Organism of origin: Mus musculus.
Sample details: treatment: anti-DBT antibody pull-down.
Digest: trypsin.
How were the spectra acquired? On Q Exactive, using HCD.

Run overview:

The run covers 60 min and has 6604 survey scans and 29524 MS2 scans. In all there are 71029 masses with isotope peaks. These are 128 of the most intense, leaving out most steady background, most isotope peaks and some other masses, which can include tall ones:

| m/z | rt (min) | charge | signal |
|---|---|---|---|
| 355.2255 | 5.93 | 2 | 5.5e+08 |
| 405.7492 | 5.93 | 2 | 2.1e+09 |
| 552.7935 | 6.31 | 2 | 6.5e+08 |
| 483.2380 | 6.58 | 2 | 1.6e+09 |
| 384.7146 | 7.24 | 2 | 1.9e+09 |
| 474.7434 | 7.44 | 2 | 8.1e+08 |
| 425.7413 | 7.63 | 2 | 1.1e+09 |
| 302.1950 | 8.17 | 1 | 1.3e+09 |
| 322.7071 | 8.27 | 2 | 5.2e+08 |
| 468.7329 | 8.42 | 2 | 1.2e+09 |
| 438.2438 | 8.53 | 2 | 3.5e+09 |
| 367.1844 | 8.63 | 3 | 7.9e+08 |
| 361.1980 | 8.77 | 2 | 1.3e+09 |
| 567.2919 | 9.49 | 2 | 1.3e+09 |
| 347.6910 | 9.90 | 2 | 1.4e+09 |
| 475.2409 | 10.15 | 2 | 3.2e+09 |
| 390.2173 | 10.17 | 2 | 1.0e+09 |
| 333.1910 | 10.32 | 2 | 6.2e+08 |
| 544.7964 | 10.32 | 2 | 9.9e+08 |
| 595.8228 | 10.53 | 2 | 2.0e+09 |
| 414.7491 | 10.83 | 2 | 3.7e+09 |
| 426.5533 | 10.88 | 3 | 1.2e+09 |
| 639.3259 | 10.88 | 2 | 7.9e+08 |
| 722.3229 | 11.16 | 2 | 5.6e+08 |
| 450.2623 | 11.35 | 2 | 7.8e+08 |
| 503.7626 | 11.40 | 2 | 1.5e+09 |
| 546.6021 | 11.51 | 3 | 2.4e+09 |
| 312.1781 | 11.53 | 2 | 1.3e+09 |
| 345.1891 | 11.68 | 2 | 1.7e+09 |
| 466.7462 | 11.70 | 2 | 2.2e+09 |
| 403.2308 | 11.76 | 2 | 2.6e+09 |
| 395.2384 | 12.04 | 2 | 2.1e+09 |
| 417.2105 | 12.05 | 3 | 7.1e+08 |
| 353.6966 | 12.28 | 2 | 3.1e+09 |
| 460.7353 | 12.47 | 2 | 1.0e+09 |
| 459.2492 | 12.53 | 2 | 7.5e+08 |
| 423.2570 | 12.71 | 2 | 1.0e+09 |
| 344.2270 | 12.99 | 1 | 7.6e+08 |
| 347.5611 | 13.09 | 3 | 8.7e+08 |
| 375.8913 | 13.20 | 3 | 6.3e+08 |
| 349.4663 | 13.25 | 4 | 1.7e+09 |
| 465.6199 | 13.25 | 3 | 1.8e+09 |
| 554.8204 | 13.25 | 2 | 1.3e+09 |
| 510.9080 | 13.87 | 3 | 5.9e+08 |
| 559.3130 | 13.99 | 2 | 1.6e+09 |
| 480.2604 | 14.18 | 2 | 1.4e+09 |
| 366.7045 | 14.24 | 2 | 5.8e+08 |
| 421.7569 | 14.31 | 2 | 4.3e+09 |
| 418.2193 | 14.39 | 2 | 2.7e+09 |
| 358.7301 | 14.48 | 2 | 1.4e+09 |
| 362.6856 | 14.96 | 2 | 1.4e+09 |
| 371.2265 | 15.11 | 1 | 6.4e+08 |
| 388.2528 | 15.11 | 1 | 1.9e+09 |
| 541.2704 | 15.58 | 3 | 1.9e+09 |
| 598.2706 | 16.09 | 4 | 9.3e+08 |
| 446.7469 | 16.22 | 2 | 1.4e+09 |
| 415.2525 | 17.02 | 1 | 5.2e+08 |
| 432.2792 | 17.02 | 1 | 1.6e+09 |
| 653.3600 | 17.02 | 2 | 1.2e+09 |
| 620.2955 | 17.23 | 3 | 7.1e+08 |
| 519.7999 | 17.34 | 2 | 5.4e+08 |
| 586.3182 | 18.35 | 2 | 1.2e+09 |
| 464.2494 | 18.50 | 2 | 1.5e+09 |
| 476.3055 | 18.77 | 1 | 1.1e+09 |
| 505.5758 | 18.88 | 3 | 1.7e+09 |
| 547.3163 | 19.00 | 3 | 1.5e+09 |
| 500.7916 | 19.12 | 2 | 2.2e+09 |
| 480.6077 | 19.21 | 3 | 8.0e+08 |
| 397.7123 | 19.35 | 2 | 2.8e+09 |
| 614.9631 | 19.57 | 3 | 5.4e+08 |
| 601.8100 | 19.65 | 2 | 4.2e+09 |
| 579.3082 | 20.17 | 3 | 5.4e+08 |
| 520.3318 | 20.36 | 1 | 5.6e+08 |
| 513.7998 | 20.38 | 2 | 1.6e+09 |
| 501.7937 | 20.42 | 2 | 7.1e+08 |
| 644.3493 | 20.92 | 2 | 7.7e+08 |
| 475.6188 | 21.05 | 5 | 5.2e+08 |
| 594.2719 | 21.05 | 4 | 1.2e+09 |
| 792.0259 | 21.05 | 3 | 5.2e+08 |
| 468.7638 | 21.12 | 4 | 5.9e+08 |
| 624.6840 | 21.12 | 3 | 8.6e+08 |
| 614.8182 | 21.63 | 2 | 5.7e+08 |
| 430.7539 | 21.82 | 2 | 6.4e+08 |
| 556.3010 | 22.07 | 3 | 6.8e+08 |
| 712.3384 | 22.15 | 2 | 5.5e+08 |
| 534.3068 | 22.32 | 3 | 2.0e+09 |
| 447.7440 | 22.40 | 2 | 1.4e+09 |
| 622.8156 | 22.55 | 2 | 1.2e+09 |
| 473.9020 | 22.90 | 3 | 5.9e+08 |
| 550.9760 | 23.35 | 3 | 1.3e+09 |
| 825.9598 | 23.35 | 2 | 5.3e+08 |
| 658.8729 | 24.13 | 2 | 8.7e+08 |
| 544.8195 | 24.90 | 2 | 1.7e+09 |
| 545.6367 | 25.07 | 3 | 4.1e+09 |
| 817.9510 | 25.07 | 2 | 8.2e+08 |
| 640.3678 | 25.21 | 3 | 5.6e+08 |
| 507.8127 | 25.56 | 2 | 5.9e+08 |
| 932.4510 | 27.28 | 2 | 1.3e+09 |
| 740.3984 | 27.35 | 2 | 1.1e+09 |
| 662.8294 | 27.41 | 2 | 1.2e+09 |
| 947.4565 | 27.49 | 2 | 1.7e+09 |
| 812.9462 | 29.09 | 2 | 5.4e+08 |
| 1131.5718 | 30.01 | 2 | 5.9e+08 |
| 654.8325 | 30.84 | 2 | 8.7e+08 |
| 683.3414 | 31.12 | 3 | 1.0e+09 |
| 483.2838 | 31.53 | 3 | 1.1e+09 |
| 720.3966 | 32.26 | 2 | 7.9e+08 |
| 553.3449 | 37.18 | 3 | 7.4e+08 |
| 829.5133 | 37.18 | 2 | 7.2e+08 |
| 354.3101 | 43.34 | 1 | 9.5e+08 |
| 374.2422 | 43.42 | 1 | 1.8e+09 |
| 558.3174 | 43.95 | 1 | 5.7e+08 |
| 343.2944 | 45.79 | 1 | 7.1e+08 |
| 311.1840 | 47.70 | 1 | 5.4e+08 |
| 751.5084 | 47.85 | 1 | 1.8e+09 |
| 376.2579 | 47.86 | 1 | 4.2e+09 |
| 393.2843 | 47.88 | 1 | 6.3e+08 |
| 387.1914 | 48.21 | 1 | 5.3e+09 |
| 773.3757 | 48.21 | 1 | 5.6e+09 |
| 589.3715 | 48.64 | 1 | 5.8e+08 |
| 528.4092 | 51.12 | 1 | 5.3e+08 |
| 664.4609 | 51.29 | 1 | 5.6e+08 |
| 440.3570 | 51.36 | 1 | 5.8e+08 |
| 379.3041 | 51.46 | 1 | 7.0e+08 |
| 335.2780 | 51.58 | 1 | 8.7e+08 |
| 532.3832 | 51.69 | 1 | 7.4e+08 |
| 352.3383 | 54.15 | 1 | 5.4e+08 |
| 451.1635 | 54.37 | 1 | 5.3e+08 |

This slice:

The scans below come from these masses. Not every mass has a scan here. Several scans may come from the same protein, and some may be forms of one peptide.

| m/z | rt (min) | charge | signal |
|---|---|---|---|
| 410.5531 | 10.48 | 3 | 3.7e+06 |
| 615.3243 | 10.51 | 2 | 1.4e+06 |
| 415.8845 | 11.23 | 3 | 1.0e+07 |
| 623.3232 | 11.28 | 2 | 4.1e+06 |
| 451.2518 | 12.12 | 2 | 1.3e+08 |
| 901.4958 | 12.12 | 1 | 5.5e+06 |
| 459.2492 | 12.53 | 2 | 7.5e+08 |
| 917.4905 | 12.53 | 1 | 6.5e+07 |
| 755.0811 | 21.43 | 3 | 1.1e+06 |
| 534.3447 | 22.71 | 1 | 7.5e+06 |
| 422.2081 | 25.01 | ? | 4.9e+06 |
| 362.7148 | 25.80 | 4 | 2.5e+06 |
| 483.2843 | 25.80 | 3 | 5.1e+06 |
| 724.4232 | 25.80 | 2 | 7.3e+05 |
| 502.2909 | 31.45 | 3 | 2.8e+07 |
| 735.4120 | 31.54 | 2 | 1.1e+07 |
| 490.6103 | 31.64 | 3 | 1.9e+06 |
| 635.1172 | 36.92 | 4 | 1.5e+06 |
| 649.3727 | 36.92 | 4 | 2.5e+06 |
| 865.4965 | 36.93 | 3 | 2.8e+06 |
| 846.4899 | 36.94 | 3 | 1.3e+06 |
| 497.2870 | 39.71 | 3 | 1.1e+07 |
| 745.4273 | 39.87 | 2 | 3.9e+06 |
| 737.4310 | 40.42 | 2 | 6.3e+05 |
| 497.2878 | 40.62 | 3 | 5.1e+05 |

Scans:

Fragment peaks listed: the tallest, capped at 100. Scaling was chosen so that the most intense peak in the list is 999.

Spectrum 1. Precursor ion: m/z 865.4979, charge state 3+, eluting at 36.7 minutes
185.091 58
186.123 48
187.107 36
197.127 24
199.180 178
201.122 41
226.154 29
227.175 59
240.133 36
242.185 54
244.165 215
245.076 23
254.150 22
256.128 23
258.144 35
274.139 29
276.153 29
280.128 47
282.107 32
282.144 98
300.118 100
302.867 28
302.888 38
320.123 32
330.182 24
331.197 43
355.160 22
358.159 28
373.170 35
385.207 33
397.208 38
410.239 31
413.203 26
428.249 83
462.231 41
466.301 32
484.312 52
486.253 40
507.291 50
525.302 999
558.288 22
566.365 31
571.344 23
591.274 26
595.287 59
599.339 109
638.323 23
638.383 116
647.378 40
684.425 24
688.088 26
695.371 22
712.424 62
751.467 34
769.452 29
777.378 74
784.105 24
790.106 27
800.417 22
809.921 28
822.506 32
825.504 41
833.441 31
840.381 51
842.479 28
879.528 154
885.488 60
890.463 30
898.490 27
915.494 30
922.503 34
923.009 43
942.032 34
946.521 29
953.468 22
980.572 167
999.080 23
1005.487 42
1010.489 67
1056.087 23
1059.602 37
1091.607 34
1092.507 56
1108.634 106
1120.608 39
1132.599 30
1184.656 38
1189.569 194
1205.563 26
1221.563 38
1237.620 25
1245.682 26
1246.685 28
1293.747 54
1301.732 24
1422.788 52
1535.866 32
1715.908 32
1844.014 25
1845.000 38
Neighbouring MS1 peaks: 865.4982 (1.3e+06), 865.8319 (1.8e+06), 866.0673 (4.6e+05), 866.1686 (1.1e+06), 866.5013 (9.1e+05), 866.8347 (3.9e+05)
ID: ILKEDILSFLEK[+57.0215]QTGAILPPSPK (90%)
Marked peaks:
- int PS, 185.091
- a2+, 199.180
- int LS, 201.122
- y2-H2O+, 226.154
- b2+, 227.175
- int KE-H2O, 240.133
- int LK, 242.185
- y2+, 244.165
- int ED, 245.076
- y5-H2O++, 254.150
- int KE, 258.144
- int PPS, 282.144
- y3+, 331.197
- int KED-H2O, 355.160
- int EDI, 358.159
- int KED, 373.170
- y4-H2O+, 410.239
- y4+, 428.249
- b4-H2O+, 466.301
- b4+, 484.312
- int LKED, 486.253
- y5-H2O+, 507.291
- y5+, 525.302
- a5+, 571.344
- b5+, 599.339
- y6+, 638.383
- y12++, 647.378
- a6+, 684.425
- b6+, 712.424
- y7+, 751.467
- y21+++, 790.106
- y8+, 822.506
- b7+, 825.504
- y9+, 879.528
- y16++, 885.488
- b16++, 922.503
- b16++ isotope, 923.009
- y17++, 942.032
- y10+, 980.572
- y19++, 1056.087
- b9+, 1059.602
- y11-NH3+, 1091.607
- y11+, 1108.634
- y20++, 1120.608
- y21++, 1184.656
- y12+, 1293.747
- b11+, 1301.732
- y13+, 1422.788
- y14+, 1535.866
- b16+, 1844.014

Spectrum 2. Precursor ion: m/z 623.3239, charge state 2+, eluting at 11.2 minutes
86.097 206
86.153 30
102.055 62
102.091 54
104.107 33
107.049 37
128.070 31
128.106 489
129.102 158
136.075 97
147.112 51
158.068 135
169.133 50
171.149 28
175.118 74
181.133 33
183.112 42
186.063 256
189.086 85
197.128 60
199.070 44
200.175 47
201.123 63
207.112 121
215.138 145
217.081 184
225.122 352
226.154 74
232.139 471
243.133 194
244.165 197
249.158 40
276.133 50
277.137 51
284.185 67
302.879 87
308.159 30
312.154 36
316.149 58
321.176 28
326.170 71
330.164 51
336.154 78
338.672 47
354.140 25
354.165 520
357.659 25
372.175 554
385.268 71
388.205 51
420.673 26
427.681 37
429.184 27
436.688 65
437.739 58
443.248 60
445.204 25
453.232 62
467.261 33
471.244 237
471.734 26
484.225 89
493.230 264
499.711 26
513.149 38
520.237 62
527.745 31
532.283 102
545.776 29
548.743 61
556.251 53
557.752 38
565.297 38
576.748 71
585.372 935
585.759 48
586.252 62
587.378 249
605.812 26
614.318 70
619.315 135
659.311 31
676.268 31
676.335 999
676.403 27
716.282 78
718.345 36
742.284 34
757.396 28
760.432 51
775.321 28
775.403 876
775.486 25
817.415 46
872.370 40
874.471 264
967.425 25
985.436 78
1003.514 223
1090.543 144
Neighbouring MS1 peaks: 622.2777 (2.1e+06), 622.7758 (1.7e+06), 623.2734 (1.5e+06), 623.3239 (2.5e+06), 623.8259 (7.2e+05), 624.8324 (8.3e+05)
ID: [+42.0106]-LSEVVGSGKDGR (85%); or anything else (15%)
Marked peaks:
- immonium L/I, 86.097
- immonium E, 102.055
- a1+, 128.106
- y1+, 175.118
- int SE-CO, 189.086
- int SE-H2O, 199.070
- a2+, 215.138
- int SE, 217.081
- b2-H2O+, 225.122
- y2+, 232.139
- b2+, 243.133
- int SEV, 316.149
- y7++, 338.672
- b3-H2O+, 354.165
- b3+, 372.175
- y8++, 388.205
- y9++, 437.739
- a4+, 443.248
- b4-H2O+, 453.232
- b4+, 471.244
- y5+, 532.283
- y11++, 545.776
- precursor-H2O++, 614.318
- y6+, 619.315
- y7-NH3+, 659.311
- y7+, 676.335
- y8-H2O+, 757.396
- y8+, 775.403
- y9+, 874.471
- y10+, 1003.514
- y11+, 1090.543

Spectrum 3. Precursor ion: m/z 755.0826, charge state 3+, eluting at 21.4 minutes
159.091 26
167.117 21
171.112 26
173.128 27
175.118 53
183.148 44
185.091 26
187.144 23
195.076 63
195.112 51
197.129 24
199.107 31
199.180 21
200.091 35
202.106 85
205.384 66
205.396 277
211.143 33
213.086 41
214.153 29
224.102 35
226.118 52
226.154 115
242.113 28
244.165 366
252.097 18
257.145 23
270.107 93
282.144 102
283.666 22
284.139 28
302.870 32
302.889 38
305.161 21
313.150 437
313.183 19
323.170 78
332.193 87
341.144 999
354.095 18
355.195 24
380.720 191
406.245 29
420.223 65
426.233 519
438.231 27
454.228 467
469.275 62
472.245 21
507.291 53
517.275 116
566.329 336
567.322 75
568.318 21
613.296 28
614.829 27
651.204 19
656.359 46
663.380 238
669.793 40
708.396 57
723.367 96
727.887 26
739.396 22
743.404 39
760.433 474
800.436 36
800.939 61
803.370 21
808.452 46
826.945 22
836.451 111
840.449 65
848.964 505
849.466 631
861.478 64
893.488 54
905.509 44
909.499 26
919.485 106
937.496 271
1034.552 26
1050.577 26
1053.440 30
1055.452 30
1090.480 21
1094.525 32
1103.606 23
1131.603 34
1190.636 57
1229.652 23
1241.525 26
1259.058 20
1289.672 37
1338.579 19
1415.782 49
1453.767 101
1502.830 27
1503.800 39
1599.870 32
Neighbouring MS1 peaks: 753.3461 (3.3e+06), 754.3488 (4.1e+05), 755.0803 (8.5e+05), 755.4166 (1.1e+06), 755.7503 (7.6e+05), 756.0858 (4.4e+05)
ID: [-17.0265]-QTGAILPPSPKSEITPPPPQPK (99%)
Marked peaks:
- int PP-CO, 167.117
- int TP-CO, 171.112
- int LP-CO, 183.148
- a2+, 185.091
- b2-H2O+, 195.076
- int PP, 195.112
- int TP, 199.107
- int LP, 211.143
- b2+, 213.086
- int PQ, 226.118
- y2-H2O+, 226.154
- a3+, 242.113
- y2+, 244.165
- b3-H2O+, 252.097
- b3+, 270.107
- int PPS, 282.144
- y5++, 283.666
- a4+, 313.150
- int PPQ, 323.170
- y6++, 332.193
- b4+, 341.144
- y3-NH3+, 355.195
- y7++, 380.720
- int PPPQ, 420.223
- a5+, 426.233
- b5+, 454.228
- y4+, 469.275
- int PPSPK, 507.291
- int PPPPQ, 517.275
- y5+, 566.329
- int PKSEIT, 656.359
- y6+, 663.380
- y13++, 708.396
- b8-H2O+, 743.404
- y7+, 760.433
- y15++, 800.436
- y15++ isotope, 800.939
- b17-H2O++, 840.449
- y16++, 848.964
- y16++ isotope, 849.466
- y8+, 861.478
- y17++, 905.509
- b19-H2O++, 937.496
- y10+, 1103.606
- y11+, 1190.636
- b13+, 1289.672
- y13+, 1415.782
- y14+, 1502.830
- b15+, 1503.800
- y15+, 1599.870

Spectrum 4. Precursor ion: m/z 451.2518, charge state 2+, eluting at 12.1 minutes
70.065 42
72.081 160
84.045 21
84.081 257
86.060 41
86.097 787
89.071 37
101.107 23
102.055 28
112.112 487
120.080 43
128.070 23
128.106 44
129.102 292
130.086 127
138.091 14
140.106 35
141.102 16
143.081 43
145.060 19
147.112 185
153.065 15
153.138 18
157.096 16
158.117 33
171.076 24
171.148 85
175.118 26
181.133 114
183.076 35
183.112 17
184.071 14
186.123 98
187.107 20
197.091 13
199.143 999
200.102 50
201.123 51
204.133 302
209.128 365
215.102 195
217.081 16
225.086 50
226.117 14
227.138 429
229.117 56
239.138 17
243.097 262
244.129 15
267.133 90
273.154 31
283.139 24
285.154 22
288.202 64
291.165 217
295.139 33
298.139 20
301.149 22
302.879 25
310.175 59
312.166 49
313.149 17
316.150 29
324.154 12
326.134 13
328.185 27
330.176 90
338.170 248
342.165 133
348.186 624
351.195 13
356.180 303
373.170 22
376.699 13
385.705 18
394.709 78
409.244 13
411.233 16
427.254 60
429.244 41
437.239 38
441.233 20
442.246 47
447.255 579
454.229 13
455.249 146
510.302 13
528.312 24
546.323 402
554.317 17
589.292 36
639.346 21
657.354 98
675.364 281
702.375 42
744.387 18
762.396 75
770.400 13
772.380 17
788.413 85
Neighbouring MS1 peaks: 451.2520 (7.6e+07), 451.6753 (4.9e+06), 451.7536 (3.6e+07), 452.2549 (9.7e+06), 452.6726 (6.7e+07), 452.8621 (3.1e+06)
ID: [+26.0157]-LSEVVGSGK (85%); or anything else (15%)
Marked peaks:
- immonium V, 72.081
- immonium E-H2O, 84.045
- immonium K-NH3, 84.081
- immonium L/I, 86.097
- immonium K, 101.107
- immonium E, 102.055
- a1+, 112.112
- y1-H2O+, 129.102
- y1-NH3+, 130.086
- b1+, 140.106
- int GS, 145.060
- y1+, 147.112
- int VG, 157.096
- y2-H2O+, 186.123
- y2-NH3+, 187.107
- a2+, 199.143
- int EV-CO, 201.123
- y2+, 204.133
- b2-H2O+, 209.128
- int SE, 217.081
- int VGS-H2O, 226.117
- b2+, 227.138
- int EV, 229.117
- int VGS, 244.129
- y3-H2O+, 273.154
- y3+, 291.165
- int SEV-H2O, 298.139
- int VGSG, 301.149
- int SEV, 316.150
- a3+, 328.185
- y4-H2O+, 330.176
- b3-H2O+, 338.170
- y4+, 348.186
- b3+, 356.180
- a4+, 427.254
- y5-H2O+, 429.244
- b4-H2O+, 437.239
- precursor-H2O++, 442.246
- y5+, 447.255
- b4+, 455.249
- y6-H2O+, 528.312
- y6+, 546.323
- b5+, 554.317
- y7-H2O+, 657.354
- y7+, 675.364
- y8-H2O+, 744.387
- y8+, 762.396

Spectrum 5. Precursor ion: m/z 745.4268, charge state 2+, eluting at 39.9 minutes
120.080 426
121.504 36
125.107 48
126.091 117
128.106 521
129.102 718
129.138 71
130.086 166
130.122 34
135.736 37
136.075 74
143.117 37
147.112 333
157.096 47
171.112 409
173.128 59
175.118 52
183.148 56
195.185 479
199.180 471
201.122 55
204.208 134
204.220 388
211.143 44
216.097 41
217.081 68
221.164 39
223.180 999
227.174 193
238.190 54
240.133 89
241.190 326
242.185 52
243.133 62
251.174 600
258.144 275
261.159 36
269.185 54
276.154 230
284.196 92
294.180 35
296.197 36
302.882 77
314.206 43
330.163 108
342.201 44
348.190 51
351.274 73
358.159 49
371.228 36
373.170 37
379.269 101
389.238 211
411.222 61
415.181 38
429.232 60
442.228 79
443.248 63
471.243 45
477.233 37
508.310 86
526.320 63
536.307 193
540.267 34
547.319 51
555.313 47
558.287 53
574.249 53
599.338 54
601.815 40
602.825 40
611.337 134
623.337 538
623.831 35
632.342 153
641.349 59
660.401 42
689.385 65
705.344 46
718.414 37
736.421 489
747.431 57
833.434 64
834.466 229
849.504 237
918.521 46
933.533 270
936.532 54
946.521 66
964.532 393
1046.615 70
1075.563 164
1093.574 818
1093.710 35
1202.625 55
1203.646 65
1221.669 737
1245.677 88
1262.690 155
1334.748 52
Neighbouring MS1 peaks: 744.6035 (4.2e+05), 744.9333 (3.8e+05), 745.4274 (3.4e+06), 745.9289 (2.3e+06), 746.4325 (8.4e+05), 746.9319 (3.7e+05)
ID: [+42.0106]-ILKEDILSFLEK (85%); or anything else (15%)
Marked peaks:
- immonium F, 120.080
- a1+, 128.106
- y1-H2O+, 129.102
- y1-NH3+, 130.086
- y1+, 147.112
- int LS-CO, 173.128
- int IL-CO, 199.180
- int LS, 201.122
- int IL, 227.174
- a2+, 241.190
- int LK, 242.185
- int LE, 243.133
- b2-H2O+, 251.174
- y2-H2O+, 258.144
- int FL, 261.159
- b2+, 269.185
- y2+, 276.154
- int ILS-H2O, 296.197
- int ILS, 314.206
- int DIL, 342.201
- int LSF, 348.190
- int EDI, 358.159
- y3-H2O+, 371.228
- int KED, 373.170
- b3-H2O+, 379.269
- y3+, 389.238
- int DILS, 429.232
- int EDIL, 471.243
- int SFLE, 477.233
- b4-H2O+, 508.310
- b4+, 526.320
- y4+, 536.307
- b10-NH3++, 599.338
- y10-NH3++, 602.825
- y10++, 611.337
- y5+, 623.337
- b5+, 641.349
- y6-H2O+, 718.414
- y6+, 736.421
- y7+, 849.504
- b8-H2O+, 936.532
- y8-H2O+, 946.521
- y8+, 964.532
- y9-H2O+, 1075.563
- y9+, 1093.574
- y10+, 1221.669
- y11+, 1334.748

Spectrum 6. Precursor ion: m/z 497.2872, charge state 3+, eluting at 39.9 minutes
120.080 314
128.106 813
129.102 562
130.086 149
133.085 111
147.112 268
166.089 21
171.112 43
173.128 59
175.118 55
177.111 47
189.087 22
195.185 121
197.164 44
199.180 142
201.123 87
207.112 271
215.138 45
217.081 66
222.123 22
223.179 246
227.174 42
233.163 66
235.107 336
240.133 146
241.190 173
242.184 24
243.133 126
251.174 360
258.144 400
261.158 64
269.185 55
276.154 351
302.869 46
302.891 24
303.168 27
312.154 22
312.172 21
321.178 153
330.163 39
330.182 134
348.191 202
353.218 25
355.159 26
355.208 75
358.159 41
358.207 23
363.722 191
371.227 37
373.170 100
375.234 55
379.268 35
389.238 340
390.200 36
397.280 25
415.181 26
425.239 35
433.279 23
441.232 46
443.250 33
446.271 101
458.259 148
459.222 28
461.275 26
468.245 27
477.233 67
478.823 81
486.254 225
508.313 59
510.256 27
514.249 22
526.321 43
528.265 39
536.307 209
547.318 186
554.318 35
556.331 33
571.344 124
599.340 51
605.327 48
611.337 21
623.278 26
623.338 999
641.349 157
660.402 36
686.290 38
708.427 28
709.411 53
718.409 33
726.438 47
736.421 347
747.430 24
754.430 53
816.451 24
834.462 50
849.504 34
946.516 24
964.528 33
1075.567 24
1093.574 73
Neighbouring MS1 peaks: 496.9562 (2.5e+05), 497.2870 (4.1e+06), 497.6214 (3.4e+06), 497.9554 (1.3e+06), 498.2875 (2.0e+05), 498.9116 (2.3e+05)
The same neutral mass as scan 5, at another charge and at about the same time. Shared peaks include scan 5's y3+, y4+, y5+, y6+, y7+, y8+, y9+ and y10++.
ID: [+42.0106]-ILKEDILSFLEK (85%); or anything else (15%)
Marked peaks:
- immonium F, 120.080
- a1+, 128.106
- y1-H2O+, 129.102
- y1-NH3+, 130.086
- y1+, 147.112
- int LS-CO, 173.128
- int IL-CO, 199.180
- int LS, 201.123
- int SF-CO, 207.112
- int LE-CO, 215.138
- int IL, 227.174
- int FL-CO, 233.163
- int SF, 235.107
- a2+, 241.190
- int LK, 242.184
- int LE, 243.133
- b2-H2O+, 251.174
- y2-H2O+, 258.144
- int FL, 261.158
- b2+, 269.185
- y2+, 276.154
- y5-H2O++, 303.168
- y5++, 312.172
- b5++, 321.178
- int LSF-H2O, 330.182
- int LSF, 348.191
- int KED-H2O, 355.159
- int EDI, 358.159
- y3-H2O+, 371.227
- int KED, 373.170
- b3-H2O+, 379.268
- y3+, 389.238
- int FLE, 390.200
- b3+, 397.280
- int ILSF, 461.275
- int SFLE, 477.233
- int LKED, 486.254
- b4-H2O+, 508.313
- b4+, 526.321
- y4+, 536.307
- b10-NH3++, 599.340
- y5-H2O+, 605.327
- y10++, 611.337
- y5+, 623.338
- b5+, 641.349
- y6-H2O+, 718.409
- a6+, 726.438
- y6+, 736.421
- b6+, 754.430
- y7+, 849.504
- y8-H2O+, 946.516
- y8+, 964.528
- y9-H2O+, 1075.567
- y9+, 1093.574

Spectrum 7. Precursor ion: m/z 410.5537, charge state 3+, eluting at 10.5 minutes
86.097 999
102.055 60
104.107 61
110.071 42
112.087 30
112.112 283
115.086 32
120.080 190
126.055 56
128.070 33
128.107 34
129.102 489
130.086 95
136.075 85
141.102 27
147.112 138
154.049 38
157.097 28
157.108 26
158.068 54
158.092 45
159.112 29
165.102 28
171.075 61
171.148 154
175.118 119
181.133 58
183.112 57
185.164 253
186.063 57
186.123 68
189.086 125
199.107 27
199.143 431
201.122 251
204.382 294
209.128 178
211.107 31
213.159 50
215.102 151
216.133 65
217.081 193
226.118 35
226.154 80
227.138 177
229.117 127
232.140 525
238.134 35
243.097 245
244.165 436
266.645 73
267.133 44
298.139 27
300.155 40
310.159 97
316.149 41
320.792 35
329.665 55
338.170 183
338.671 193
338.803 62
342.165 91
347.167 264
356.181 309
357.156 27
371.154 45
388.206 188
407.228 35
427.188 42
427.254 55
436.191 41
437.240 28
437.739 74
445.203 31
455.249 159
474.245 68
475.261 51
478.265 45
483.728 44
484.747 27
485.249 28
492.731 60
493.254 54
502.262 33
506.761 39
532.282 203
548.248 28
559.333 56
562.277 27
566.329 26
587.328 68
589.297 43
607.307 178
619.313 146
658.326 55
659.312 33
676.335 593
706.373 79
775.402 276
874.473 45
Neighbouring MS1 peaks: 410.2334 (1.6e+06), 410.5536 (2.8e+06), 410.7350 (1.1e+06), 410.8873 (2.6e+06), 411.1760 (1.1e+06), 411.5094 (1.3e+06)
Compared with scan 4, the neutral mass is about 328.15 Da heavier. Recurring here: that scan's b2+, b3+ and b4+. Moved by the same mass: that scan's y1+ to 475.261 (y4+ here), y2+ to 532.282 (y5+ here), y3+ to 619.313 (y6+ here), y4+ to 676.335 (y7+ here), y5+ to 775.402 (y8+ here).
ID: [+26.0157]-LSEVVGSGKDGR (85%); or anything else (15%)
Marked peaks:
- immonium L/I, 86.097
- immonium E, 102.055
- immonium R-NH3, 112.087
- a1+, 112.112
- int VG-CO, 129.102
- int VG, 157.097
- y1-H2O+, 157.108
- y1-NH3+, 158.092
- y1+, 175.118
- int GK, 186.123
- int SE-CO, 189.086
- a2+, 199.143
- int EV-CO, 201.122
- b2-H2O+, 209.128
- int EV-H2O, 211.107
- int SE, 217.081
- b2+, 227.138
- int EV, 229.117
- y2+, 232.140
- y4++, 238.134
- y5++, 266.645
- int SEV-H2O, 298.139
- y6++, 310.159
- int SEV, 316.149
- y7-H2O++, 329.665
- b3-H2O+, 338.170
- y7++, 338.671
- y3+, 347.167
- b3+, 356.181
- y8++, 388.206
- a4+, 427.254
- b4-H2O+, 437.240
- y9++, 437.739
- b4+, 455.249
- y4+, 475.261
- y10-H2O++, 493.254
- y10++, 502.262
- y5+, 532.282
- y6+, 619.313
- y7-H2O+, 658.326
- y7-NH3+, 659.312
- y7+, 676.335
- y8+, 775.402
- y9+, 874.473

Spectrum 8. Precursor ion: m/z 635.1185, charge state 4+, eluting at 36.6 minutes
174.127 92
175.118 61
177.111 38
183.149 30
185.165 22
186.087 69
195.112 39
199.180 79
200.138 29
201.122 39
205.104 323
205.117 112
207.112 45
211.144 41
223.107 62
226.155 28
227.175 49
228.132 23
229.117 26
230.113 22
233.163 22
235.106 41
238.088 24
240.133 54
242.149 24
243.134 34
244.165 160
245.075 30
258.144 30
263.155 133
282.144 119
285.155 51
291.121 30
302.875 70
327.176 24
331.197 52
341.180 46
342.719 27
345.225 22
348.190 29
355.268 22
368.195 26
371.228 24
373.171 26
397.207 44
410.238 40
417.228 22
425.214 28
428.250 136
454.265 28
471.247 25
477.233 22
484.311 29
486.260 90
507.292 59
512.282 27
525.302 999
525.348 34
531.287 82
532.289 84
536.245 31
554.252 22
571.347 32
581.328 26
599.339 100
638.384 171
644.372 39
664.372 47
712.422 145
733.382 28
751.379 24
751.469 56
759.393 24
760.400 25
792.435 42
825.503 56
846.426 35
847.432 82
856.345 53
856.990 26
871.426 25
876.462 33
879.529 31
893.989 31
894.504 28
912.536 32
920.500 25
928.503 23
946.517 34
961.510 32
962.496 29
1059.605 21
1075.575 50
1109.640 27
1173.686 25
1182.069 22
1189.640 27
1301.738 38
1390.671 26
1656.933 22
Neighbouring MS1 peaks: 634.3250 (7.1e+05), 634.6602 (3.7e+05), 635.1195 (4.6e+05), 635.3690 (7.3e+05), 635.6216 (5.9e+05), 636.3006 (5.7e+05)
Relative to scan 1, the neutral mass is about 57.03 Da lighter. The peaks in common include scan 1's b11+, y2+, y3+, y4+, y5+, y6+, y7+ and y9+.
ID: ILKEDILSFLEKQTGAILPPSPK (99%)
Marked peaks:
- int LP-CO, 183.149
- int PP, 195.112
- a2+, 199.180
- int LS, 201.122
- int SF-CO, 207.112
- int LP, 211.144
- y2-H2O+, 226.155
- b2+, 227.175
- int DI, 229.117
- int QT, 230.113
- int SF, 235.106
- int KE-H2O, 240.133
- int GAI, 242.149
- int LE, 243.134
- y2+, 244.165
- int ED, 245.075
- int KE, 258.144
- y5++, 263.155
- int PPS, 282.144
- y3+, 331.197
- int LSF, 348.190
- b3+, 355.268
- int LKE, 371.228
- int KED, 373.171
- y4-H2O+, 410.238
- y4+, 428.250
- int EDIL, 471.247
- int SFLE, 477.233
- b4+, 484.311
- y5-H2O+, 507.292
- y5+, 525.302
- a5+, 571.347
- b5-H2O+, 581.328
- b5+, 599.339
- y6+, 638.384
- b6+, 712.422
- y7+, 751.469
- b7+, 825.503
- y9+, 879.529
- b8+, 912.536
- b9+, 1059.605
- b11+, 1301.738

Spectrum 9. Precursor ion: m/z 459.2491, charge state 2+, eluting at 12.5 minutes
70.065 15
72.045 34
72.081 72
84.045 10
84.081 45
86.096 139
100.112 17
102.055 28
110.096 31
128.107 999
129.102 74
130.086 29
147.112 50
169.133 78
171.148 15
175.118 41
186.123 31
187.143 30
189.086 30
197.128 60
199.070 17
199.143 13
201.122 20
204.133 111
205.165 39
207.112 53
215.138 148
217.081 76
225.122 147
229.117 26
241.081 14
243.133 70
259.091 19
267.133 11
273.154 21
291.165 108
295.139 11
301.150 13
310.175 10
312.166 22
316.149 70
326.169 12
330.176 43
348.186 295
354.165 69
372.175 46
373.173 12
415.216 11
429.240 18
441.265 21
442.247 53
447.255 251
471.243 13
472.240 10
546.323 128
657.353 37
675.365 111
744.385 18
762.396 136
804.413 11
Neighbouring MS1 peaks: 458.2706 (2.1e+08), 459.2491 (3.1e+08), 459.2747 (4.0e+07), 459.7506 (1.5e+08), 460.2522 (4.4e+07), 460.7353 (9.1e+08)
Compared with scan 2, this peptide measures about 328.15 Da lighter. Shared peaks include scan 2's b2+, b3+ and b4+. Moved by the same mass: scan 2's y5+ to 204.133 (y2+ here), y6+ to 291.165 (y3+ here), y7+ to 348.186 (y4+ here), y8+ to 447.255 (y5+ here), y9+ to 546.323 (y6+ here).
ID: [+42.0106]-LSEVVGSGK (90%)
Marked peaks:
- immonium V, 72.081
- immonium E-H2O, 84.045
- immonium K-NH3, 84.081
- immonium L/I, 86.096
- immonium E, 102.055
- a1+, 128.107
- y1-H2O+, 129.102
- y1-NH3+, 130.086
- y1+, 147.112
- int VV-CO, 171.148
- y2-H2O+, 186.123
- int SE-CO, 189.086
- int SE-H2O, 199.070
- int VV, 199.143
- int EV-CO, 201.122
- y2+, 204.133
- a2+, 215.138
- int SE, 217.081
- b2-H2O+, 225.122
- int EV, 229.117
- b2+, 243.133
- y3-H2O+, 273.154
- y3+, 291.165
- int VGSG, 301.150
- int SEV, 316.149
- y4-H2O+, 330.176
- y4+, 348.186
- b3-H2O+, 354.165
- b3+, 372.175
- int SEVV, 415.216
- y5-H2O+, 429.240
- y5+, 447.255
- b4+, 471.243
- y6+, 546.323
- y7-H2O+, 657.353
- y7+, 675.365
- y8-H2O+, 744.385
- y8+, 762.396

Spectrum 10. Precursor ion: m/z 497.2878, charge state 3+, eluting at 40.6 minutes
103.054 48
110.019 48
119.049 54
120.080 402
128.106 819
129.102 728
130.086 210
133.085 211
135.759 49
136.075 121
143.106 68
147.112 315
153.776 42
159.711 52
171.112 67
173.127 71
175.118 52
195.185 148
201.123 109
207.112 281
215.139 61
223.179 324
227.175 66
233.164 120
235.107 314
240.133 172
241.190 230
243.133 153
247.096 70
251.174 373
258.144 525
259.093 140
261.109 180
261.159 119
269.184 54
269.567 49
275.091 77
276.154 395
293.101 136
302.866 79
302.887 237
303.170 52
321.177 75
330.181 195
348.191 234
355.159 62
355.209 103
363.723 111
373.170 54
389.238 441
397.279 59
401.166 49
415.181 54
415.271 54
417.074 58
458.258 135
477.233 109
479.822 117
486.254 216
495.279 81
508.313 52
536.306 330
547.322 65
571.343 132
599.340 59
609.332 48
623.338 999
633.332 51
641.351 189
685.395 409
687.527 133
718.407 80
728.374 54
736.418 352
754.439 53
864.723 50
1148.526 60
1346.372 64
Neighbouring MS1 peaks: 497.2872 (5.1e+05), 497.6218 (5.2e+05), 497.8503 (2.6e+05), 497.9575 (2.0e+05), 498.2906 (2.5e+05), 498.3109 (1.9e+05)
The same precursor as scan 6. Recurring here: scan 6's b5++, b6+, y1+, y2+, y3+, y4+, y5+ and y6+.
ID: [+42.0106]-ILKEDILSFLEK (80%); or anything else (20%)
Marked peaks:
- immonium F, 120.080
- a1+, 128.106
- y1-H2O+, 129.102
- y1-NH3+, 130.086
- y1+, 147.112
- int LS-CO, 173.127
- int LS, 201.123
- int SF-CO, 207.112
- int LE-CO, 215.139
- int IL, 227.175
- int FL-CO, 233.164
- int SF, 235.107
- a2+, 241.190
- int LE, 243.133
- b2-H2O+, 251.174
- y2-H2O+, 258.144
- int FL, 261.159
- b2+, 269.184
- y2+, 276.154
- y5-H2O++, 303.170
- b5++, 321.177
- int LSF-H2O, 330.181
- int LSF, 348.191
- int KED-H2O, 355.159
- int KED, 373.170
- y3+, 389.238
- b3+, 397.279
- int SFLE, 477.233
- int LKED, 486.254
- b4-H2O+, 508.313
- y4+, 536.306
- b10-NH3++, 599.340
- y5+, 623.338
- b5+, 641.351
- y6-H2O+, 718.407
- y6+, 736.418
- b6+, 754.439

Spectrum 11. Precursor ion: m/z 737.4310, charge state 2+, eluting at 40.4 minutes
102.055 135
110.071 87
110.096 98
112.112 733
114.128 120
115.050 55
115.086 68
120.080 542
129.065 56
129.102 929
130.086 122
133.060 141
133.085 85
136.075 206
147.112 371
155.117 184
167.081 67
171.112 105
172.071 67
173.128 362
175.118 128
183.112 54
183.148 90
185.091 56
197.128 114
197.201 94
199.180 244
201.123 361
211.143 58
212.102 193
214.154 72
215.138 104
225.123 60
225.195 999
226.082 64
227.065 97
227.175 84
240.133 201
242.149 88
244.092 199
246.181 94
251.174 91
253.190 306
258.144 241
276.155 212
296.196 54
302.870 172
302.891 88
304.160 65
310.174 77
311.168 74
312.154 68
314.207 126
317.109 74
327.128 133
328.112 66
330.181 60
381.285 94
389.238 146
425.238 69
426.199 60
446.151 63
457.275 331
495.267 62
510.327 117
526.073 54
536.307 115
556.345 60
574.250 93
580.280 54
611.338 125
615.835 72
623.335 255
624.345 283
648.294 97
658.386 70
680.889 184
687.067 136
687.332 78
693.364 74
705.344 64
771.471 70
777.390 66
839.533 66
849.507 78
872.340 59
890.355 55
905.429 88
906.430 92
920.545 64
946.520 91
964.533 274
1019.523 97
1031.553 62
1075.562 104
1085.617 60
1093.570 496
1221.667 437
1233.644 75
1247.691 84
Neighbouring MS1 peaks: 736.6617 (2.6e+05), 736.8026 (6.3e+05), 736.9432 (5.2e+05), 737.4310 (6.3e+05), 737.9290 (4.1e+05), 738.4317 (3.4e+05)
Compared with scan 5, this peptide measures about 15.99 Da lighter. The peaks in common include scan 5's y3+, y4+, y5+, y7+, y8+, y9+, y10+ and y10++. Moved by the same mass: that scan's b2+ to 253.190, b4+ to 510.327.
ID: [+26.0157]-ILKEDILSFLEK (65%); or anything else (35%)
Marked peaks:
- immonium E, 102.055
- a1+, 112.112
- immonium F, 120.080
- y1-H2O+, 129.102
- y1-NH3+, 130.086
- y1+, 147.112
- a2+, 225.195
- b2+, 253.190
- y2-H2O+, 258.144
- y2+, 276.155
- int ILS-H2O, 296.196
- int ILS, 314.207
- b3+, 381.285
- y3+, 389.238
- b4+, 510.327
- y4+, 536.307
- y10++, 611.338
- y5+, 623.335
- y7+, 849.507
- b8-H2O+, 920.545
- y8-H2O+, 946.520
- y8+, 964.533
- y9-H2O+, 1075.562
- b9+, 1085.617
- y9+, 1093.570
- y10+, 1221.667

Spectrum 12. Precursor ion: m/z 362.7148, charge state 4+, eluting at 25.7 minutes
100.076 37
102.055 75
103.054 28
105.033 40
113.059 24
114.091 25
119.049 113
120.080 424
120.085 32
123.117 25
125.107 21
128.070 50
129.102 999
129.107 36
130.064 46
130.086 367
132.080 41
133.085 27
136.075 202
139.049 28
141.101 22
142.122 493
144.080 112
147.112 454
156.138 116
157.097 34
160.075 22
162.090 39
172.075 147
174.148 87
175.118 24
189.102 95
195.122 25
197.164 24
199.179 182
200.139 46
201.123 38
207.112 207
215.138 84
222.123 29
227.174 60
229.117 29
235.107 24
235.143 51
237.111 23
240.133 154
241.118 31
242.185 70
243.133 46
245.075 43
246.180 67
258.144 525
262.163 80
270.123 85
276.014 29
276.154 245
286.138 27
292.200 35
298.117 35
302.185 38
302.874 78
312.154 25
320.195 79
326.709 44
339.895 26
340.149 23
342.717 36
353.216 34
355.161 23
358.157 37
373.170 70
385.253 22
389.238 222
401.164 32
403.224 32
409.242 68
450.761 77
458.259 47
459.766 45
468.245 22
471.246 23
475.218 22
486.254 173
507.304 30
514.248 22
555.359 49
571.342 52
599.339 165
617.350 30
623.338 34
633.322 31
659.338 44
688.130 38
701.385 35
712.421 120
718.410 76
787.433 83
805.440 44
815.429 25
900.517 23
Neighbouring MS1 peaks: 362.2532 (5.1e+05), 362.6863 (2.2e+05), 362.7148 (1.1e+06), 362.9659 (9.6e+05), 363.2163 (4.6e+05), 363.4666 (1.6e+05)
Compared with scan 5, this peptide measures about 42.01 Da lighter. The peaks in common include that scan's y1+, y2+, y3+ and y5+. Shifted by that mass: scan 5's b2+ to 227.174, b5+ to 599.339.
ID: ILKEDILSFLEK (99%)
Marked peaks:
- immonium E, 102.055
- immonium F, 120.080
- y1-H2O+, 129.102
- y1-NH3+, 130.086
- y1+, 147.112
- y3++, 195.122
- a2+, 199.179
- b2+, 227.174
- y2-H2O+, 258.144
- y2+, 276.154
- int EDI-H2O, 340.149
- int KED-H2O, 355.161
- int EDI, 358.157
- int KED, 373.170
- y3+, 389.238
- int EDIL, 471.246
- int LKED, 486.254
- a5+, 571.342
- b5+, 599.339
- y5+, 623.338
- b6+, 712.421
- y6-H2O+, 718.410

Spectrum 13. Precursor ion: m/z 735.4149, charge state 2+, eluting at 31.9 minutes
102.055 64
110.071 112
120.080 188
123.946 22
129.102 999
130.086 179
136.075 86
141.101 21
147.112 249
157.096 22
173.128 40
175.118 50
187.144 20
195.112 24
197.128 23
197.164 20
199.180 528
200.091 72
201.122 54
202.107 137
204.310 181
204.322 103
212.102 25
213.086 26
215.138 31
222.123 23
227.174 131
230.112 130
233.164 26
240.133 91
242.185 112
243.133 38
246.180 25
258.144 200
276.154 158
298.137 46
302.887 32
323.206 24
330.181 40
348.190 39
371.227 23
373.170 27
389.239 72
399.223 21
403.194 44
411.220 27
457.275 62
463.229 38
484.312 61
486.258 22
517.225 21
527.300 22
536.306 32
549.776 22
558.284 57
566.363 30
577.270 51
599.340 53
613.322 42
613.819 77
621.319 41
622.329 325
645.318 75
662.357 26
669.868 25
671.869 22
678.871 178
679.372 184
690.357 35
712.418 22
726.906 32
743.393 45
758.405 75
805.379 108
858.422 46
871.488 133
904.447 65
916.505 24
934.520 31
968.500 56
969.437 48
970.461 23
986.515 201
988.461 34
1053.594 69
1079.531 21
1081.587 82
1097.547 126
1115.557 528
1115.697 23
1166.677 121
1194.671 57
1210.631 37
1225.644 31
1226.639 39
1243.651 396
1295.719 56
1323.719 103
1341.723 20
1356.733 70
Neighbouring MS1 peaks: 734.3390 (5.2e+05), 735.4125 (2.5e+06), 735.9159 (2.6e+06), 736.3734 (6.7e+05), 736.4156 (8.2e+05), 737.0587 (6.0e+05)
ID: no reliable match

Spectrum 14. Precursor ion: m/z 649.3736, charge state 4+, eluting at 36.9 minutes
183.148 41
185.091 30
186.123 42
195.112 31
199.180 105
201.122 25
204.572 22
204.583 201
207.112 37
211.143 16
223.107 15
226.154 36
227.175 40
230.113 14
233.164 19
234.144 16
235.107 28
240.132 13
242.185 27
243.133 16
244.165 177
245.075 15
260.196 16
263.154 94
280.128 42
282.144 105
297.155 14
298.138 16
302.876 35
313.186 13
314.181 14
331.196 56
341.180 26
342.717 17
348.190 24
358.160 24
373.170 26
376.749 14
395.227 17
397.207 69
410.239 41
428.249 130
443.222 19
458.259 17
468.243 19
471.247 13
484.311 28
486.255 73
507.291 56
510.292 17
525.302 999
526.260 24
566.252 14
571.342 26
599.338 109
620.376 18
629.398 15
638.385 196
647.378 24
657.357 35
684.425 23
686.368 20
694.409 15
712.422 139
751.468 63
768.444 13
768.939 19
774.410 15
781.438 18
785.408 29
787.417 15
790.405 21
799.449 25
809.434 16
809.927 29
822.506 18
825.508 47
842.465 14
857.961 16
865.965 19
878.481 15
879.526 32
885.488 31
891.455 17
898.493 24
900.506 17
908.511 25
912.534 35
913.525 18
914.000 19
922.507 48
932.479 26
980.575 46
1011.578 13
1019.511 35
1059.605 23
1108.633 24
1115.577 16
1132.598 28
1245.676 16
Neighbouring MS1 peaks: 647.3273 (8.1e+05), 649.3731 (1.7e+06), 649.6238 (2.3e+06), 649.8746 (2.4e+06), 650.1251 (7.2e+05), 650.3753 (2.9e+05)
Same neutral mass as scan 1, at another charge and at about the same time. Shared peaks include scan 1's y6+, y7+, y8+, y9+, y10+, y11+, y12++ and y16++.
ID: ILKEDILSFLEK[+57.0215]QTGAILPPSPK (90%)
Marked peaks:
- int LP-CO, 183.148
- int PS, 185.091
- int PP, 195.112
- a2+, 199.180
- int LS, 201.122
- int SF-CO, 207.112
- int LP, 211.143
- y2-H2O+, 226.154
- b2+, 227.175
- int QT, 230.113
- b4-NH3++, 234.144
- int SF, 235.107
- int LK, 242.185
- int LE, 243.133
- y2+, 244.165
- int ED, 245.075
- y5++, 263.154
- int PPS, 282.144
- y3-H2O+, 313.186
- int K[+57.0215]Q, 314.181
- y3+, 331.196
- int LSF, 348.190
- int EDI, 358.160
- int KED, 373.170
- int LPPS, 395.227
- y4-H2O+, 410.239
- y4+, 428.249
- int EK[+57.0215]Q, 443.222
- int EDIL, 471.247
- b4+, 484.311
- int LKED, 486.255
- y5-H2O+, 507.291
- y5+, 525.302
- a5+, 571.342
- b5+, 599.338
- y6-H2O+, 620.376
- y6+, 638.385
- y12++, 647.378
- a6+, 684.425
- b6-H2O+, 694.409
- b6+, 712.422
- y7+, 751.468
- y14++, 768.444
- y14++ isotope, 768.939
- b13-NH3++, 799.449
- y8+, 822.506
- b7+, 825.508
- b15-NH3++, 878.481
- y9+, 879.526
- y16++, 885.488
- b8+, 912.534
- b16-NH3++, 914.000
- b16++, 922.507
- y10+, 980.575
- b9+, 1059.605
- y11+, 1108.633

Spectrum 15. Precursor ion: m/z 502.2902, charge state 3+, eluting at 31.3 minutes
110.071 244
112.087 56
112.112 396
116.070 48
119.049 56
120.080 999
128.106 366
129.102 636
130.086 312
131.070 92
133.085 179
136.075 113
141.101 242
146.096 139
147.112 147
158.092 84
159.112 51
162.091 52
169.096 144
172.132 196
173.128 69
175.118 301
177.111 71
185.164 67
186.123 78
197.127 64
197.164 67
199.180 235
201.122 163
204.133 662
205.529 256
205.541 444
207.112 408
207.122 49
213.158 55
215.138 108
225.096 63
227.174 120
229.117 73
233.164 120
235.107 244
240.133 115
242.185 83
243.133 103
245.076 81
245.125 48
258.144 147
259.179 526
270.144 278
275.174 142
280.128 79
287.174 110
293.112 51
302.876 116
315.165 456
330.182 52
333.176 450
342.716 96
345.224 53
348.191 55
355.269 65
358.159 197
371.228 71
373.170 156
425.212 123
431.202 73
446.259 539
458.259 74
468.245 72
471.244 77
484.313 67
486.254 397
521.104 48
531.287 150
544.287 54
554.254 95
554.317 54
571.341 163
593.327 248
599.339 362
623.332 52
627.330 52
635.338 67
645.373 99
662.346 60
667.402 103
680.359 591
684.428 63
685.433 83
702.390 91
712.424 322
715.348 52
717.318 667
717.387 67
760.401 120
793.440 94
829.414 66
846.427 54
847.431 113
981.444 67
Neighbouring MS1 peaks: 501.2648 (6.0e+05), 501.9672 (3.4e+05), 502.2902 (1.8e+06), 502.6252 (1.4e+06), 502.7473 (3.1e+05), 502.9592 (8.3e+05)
Relative to scan 12, this peptide measures about 57.02 Da heavier. The peaks in common include scan 12's b2+, b5+, b6+ and y1+. Moved by the same mass: scan 12's y2+ to 333.176, y3+ to 446.259, y5+ to 680.359.
ID: ILKEDILSFLE[+57.0215]K (70%); or anything else (30%)
Marked peaks:
- immonium F, 120.080
- y1-H2O+, 129.102
- y1-NH3+, 130.086
- y1+, 147.112
- a2+, 199.180
- b2+, 227.174
- y2-H2O+, 315.165
- int LSF-H2O, 330.182
- y2+, 333.176
- int LSF, 348.191
- b3+, 355.269
- int EDI, 358.159
- int LKE, 371.228
- int KED, 373.170
- y3+, 446.259
- int EDIL, 471.244
- b4+, 484.313
- int LKED, 486.254
- a5+, 571.341
- y4+, 593.327
- b5+, 599.339
- y5-H2O+, 662.346
- y5+, 680.359
- a6+, 684.428
- b6+, 712.424
- y6+, 793.440

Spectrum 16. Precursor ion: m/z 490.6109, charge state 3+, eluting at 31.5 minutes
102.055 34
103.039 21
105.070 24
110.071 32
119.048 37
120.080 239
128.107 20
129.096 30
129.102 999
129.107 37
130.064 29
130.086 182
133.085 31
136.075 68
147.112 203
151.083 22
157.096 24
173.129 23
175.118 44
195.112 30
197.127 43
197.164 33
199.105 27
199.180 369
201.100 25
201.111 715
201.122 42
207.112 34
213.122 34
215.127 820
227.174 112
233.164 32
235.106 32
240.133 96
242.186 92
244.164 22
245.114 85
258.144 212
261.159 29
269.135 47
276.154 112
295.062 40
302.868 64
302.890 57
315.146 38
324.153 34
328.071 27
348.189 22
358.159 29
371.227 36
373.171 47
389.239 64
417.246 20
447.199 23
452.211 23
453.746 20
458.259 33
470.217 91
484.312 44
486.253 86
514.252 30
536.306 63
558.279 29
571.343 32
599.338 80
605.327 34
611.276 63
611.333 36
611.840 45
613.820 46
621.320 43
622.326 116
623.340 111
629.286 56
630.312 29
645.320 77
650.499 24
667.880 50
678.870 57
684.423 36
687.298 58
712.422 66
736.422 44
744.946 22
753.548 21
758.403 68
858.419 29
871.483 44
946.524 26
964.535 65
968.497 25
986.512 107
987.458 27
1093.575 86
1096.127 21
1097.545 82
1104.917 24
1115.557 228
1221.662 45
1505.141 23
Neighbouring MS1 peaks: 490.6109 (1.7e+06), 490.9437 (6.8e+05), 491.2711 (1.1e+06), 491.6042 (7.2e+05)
ID: none found

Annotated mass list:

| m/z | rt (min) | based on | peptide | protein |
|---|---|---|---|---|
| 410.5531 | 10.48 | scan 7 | [+26.0157]-LSEVVGSGKDGR | Dbt |
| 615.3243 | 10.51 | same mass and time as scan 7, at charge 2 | [+26.0157]-LSEVVGSGKDGR | Dbt |
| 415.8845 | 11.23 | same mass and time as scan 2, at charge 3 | [+42.0106]-LSEVVGSGKDGR | Dbt |
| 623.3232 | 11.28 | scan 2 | [+42.0106]-LSEVVGSGKDGR | Dbt |
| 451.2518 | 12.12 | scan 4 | [+26.0157]-LSEVVGSGK | Dbt |
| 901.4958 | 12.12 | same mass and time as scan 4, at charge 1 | [+26.0157]-LSEVVGSGK | Dbt |
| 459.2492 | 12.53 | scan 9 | [+42.0106]-LSEVVGSGK | Dbt |
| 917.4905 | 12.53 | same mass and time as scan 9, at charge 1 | [+42.0106]-LSEVVGSGK | Dbt |
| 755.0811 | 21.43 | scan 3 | [-17.0265]-QTGAILPPSPKSEITPPPPQPK | Dbt |
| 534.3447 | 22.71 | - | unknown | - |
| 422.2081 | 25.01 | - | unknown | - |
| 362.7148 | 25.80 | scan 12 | ILKEDILSFLEK | Dbt |
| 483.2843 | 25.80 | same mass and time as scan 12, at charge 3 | ILKEDILSFLEK | Dbt |
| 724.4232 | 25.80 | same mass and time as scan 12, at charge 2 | ILKEDILSFLEK | Dbt |
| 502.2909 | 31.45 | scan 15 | ILKEDILSFLE[+57.0215]K (uncertain) | Dbt, if the peptide is right |
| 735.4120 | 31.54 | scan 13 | unknown | - |
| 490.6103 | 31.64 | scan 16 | unknown | - |
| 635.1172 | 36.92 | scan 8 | ILKEDILSFLEKQTGAILPPSPK | Dbt |
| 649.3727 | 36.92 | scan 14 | ILKEDILSFLEK[+57.0215]QTGAILPPSPK | Dbt |
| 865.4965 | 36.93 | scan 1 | ILKEDILSFLEK[+57.0215]QTGAILPPSPK | Dbt |
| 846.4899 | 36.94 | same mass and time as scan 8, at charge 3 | ILKEDILSFLEKQTGAILPPSPK | Dbt |
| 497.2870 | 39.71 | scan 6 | [+42.0106]-ILKEDILSFLEK | Dbt |
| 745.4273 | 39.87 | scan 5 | [+42.0106]-ILKEDILSFLEK | Dbt |
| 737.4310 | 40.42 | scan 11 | [+26.0157]-ILKEDILSFLEK (uncertain) | Dbt, if the peptide is right |
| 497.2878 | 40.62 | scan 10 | [+42.0106]-ILKEDILSFLEK (uncertain) | Dbt, if the peptide is right |

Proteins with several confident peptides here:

- Scans 1, 2, 3, 4, 5, 6, 7, 8, 9, 12 and 14: 5 peptides of Lipoamide acyltransferase component of branched-chain alpha-keto acid dehydrogenase complex, mitochondrial (Dbt, P53395). These scans cover residues 188-233 of its 482 residues. Scans 10, 11 and 15 may belong here too.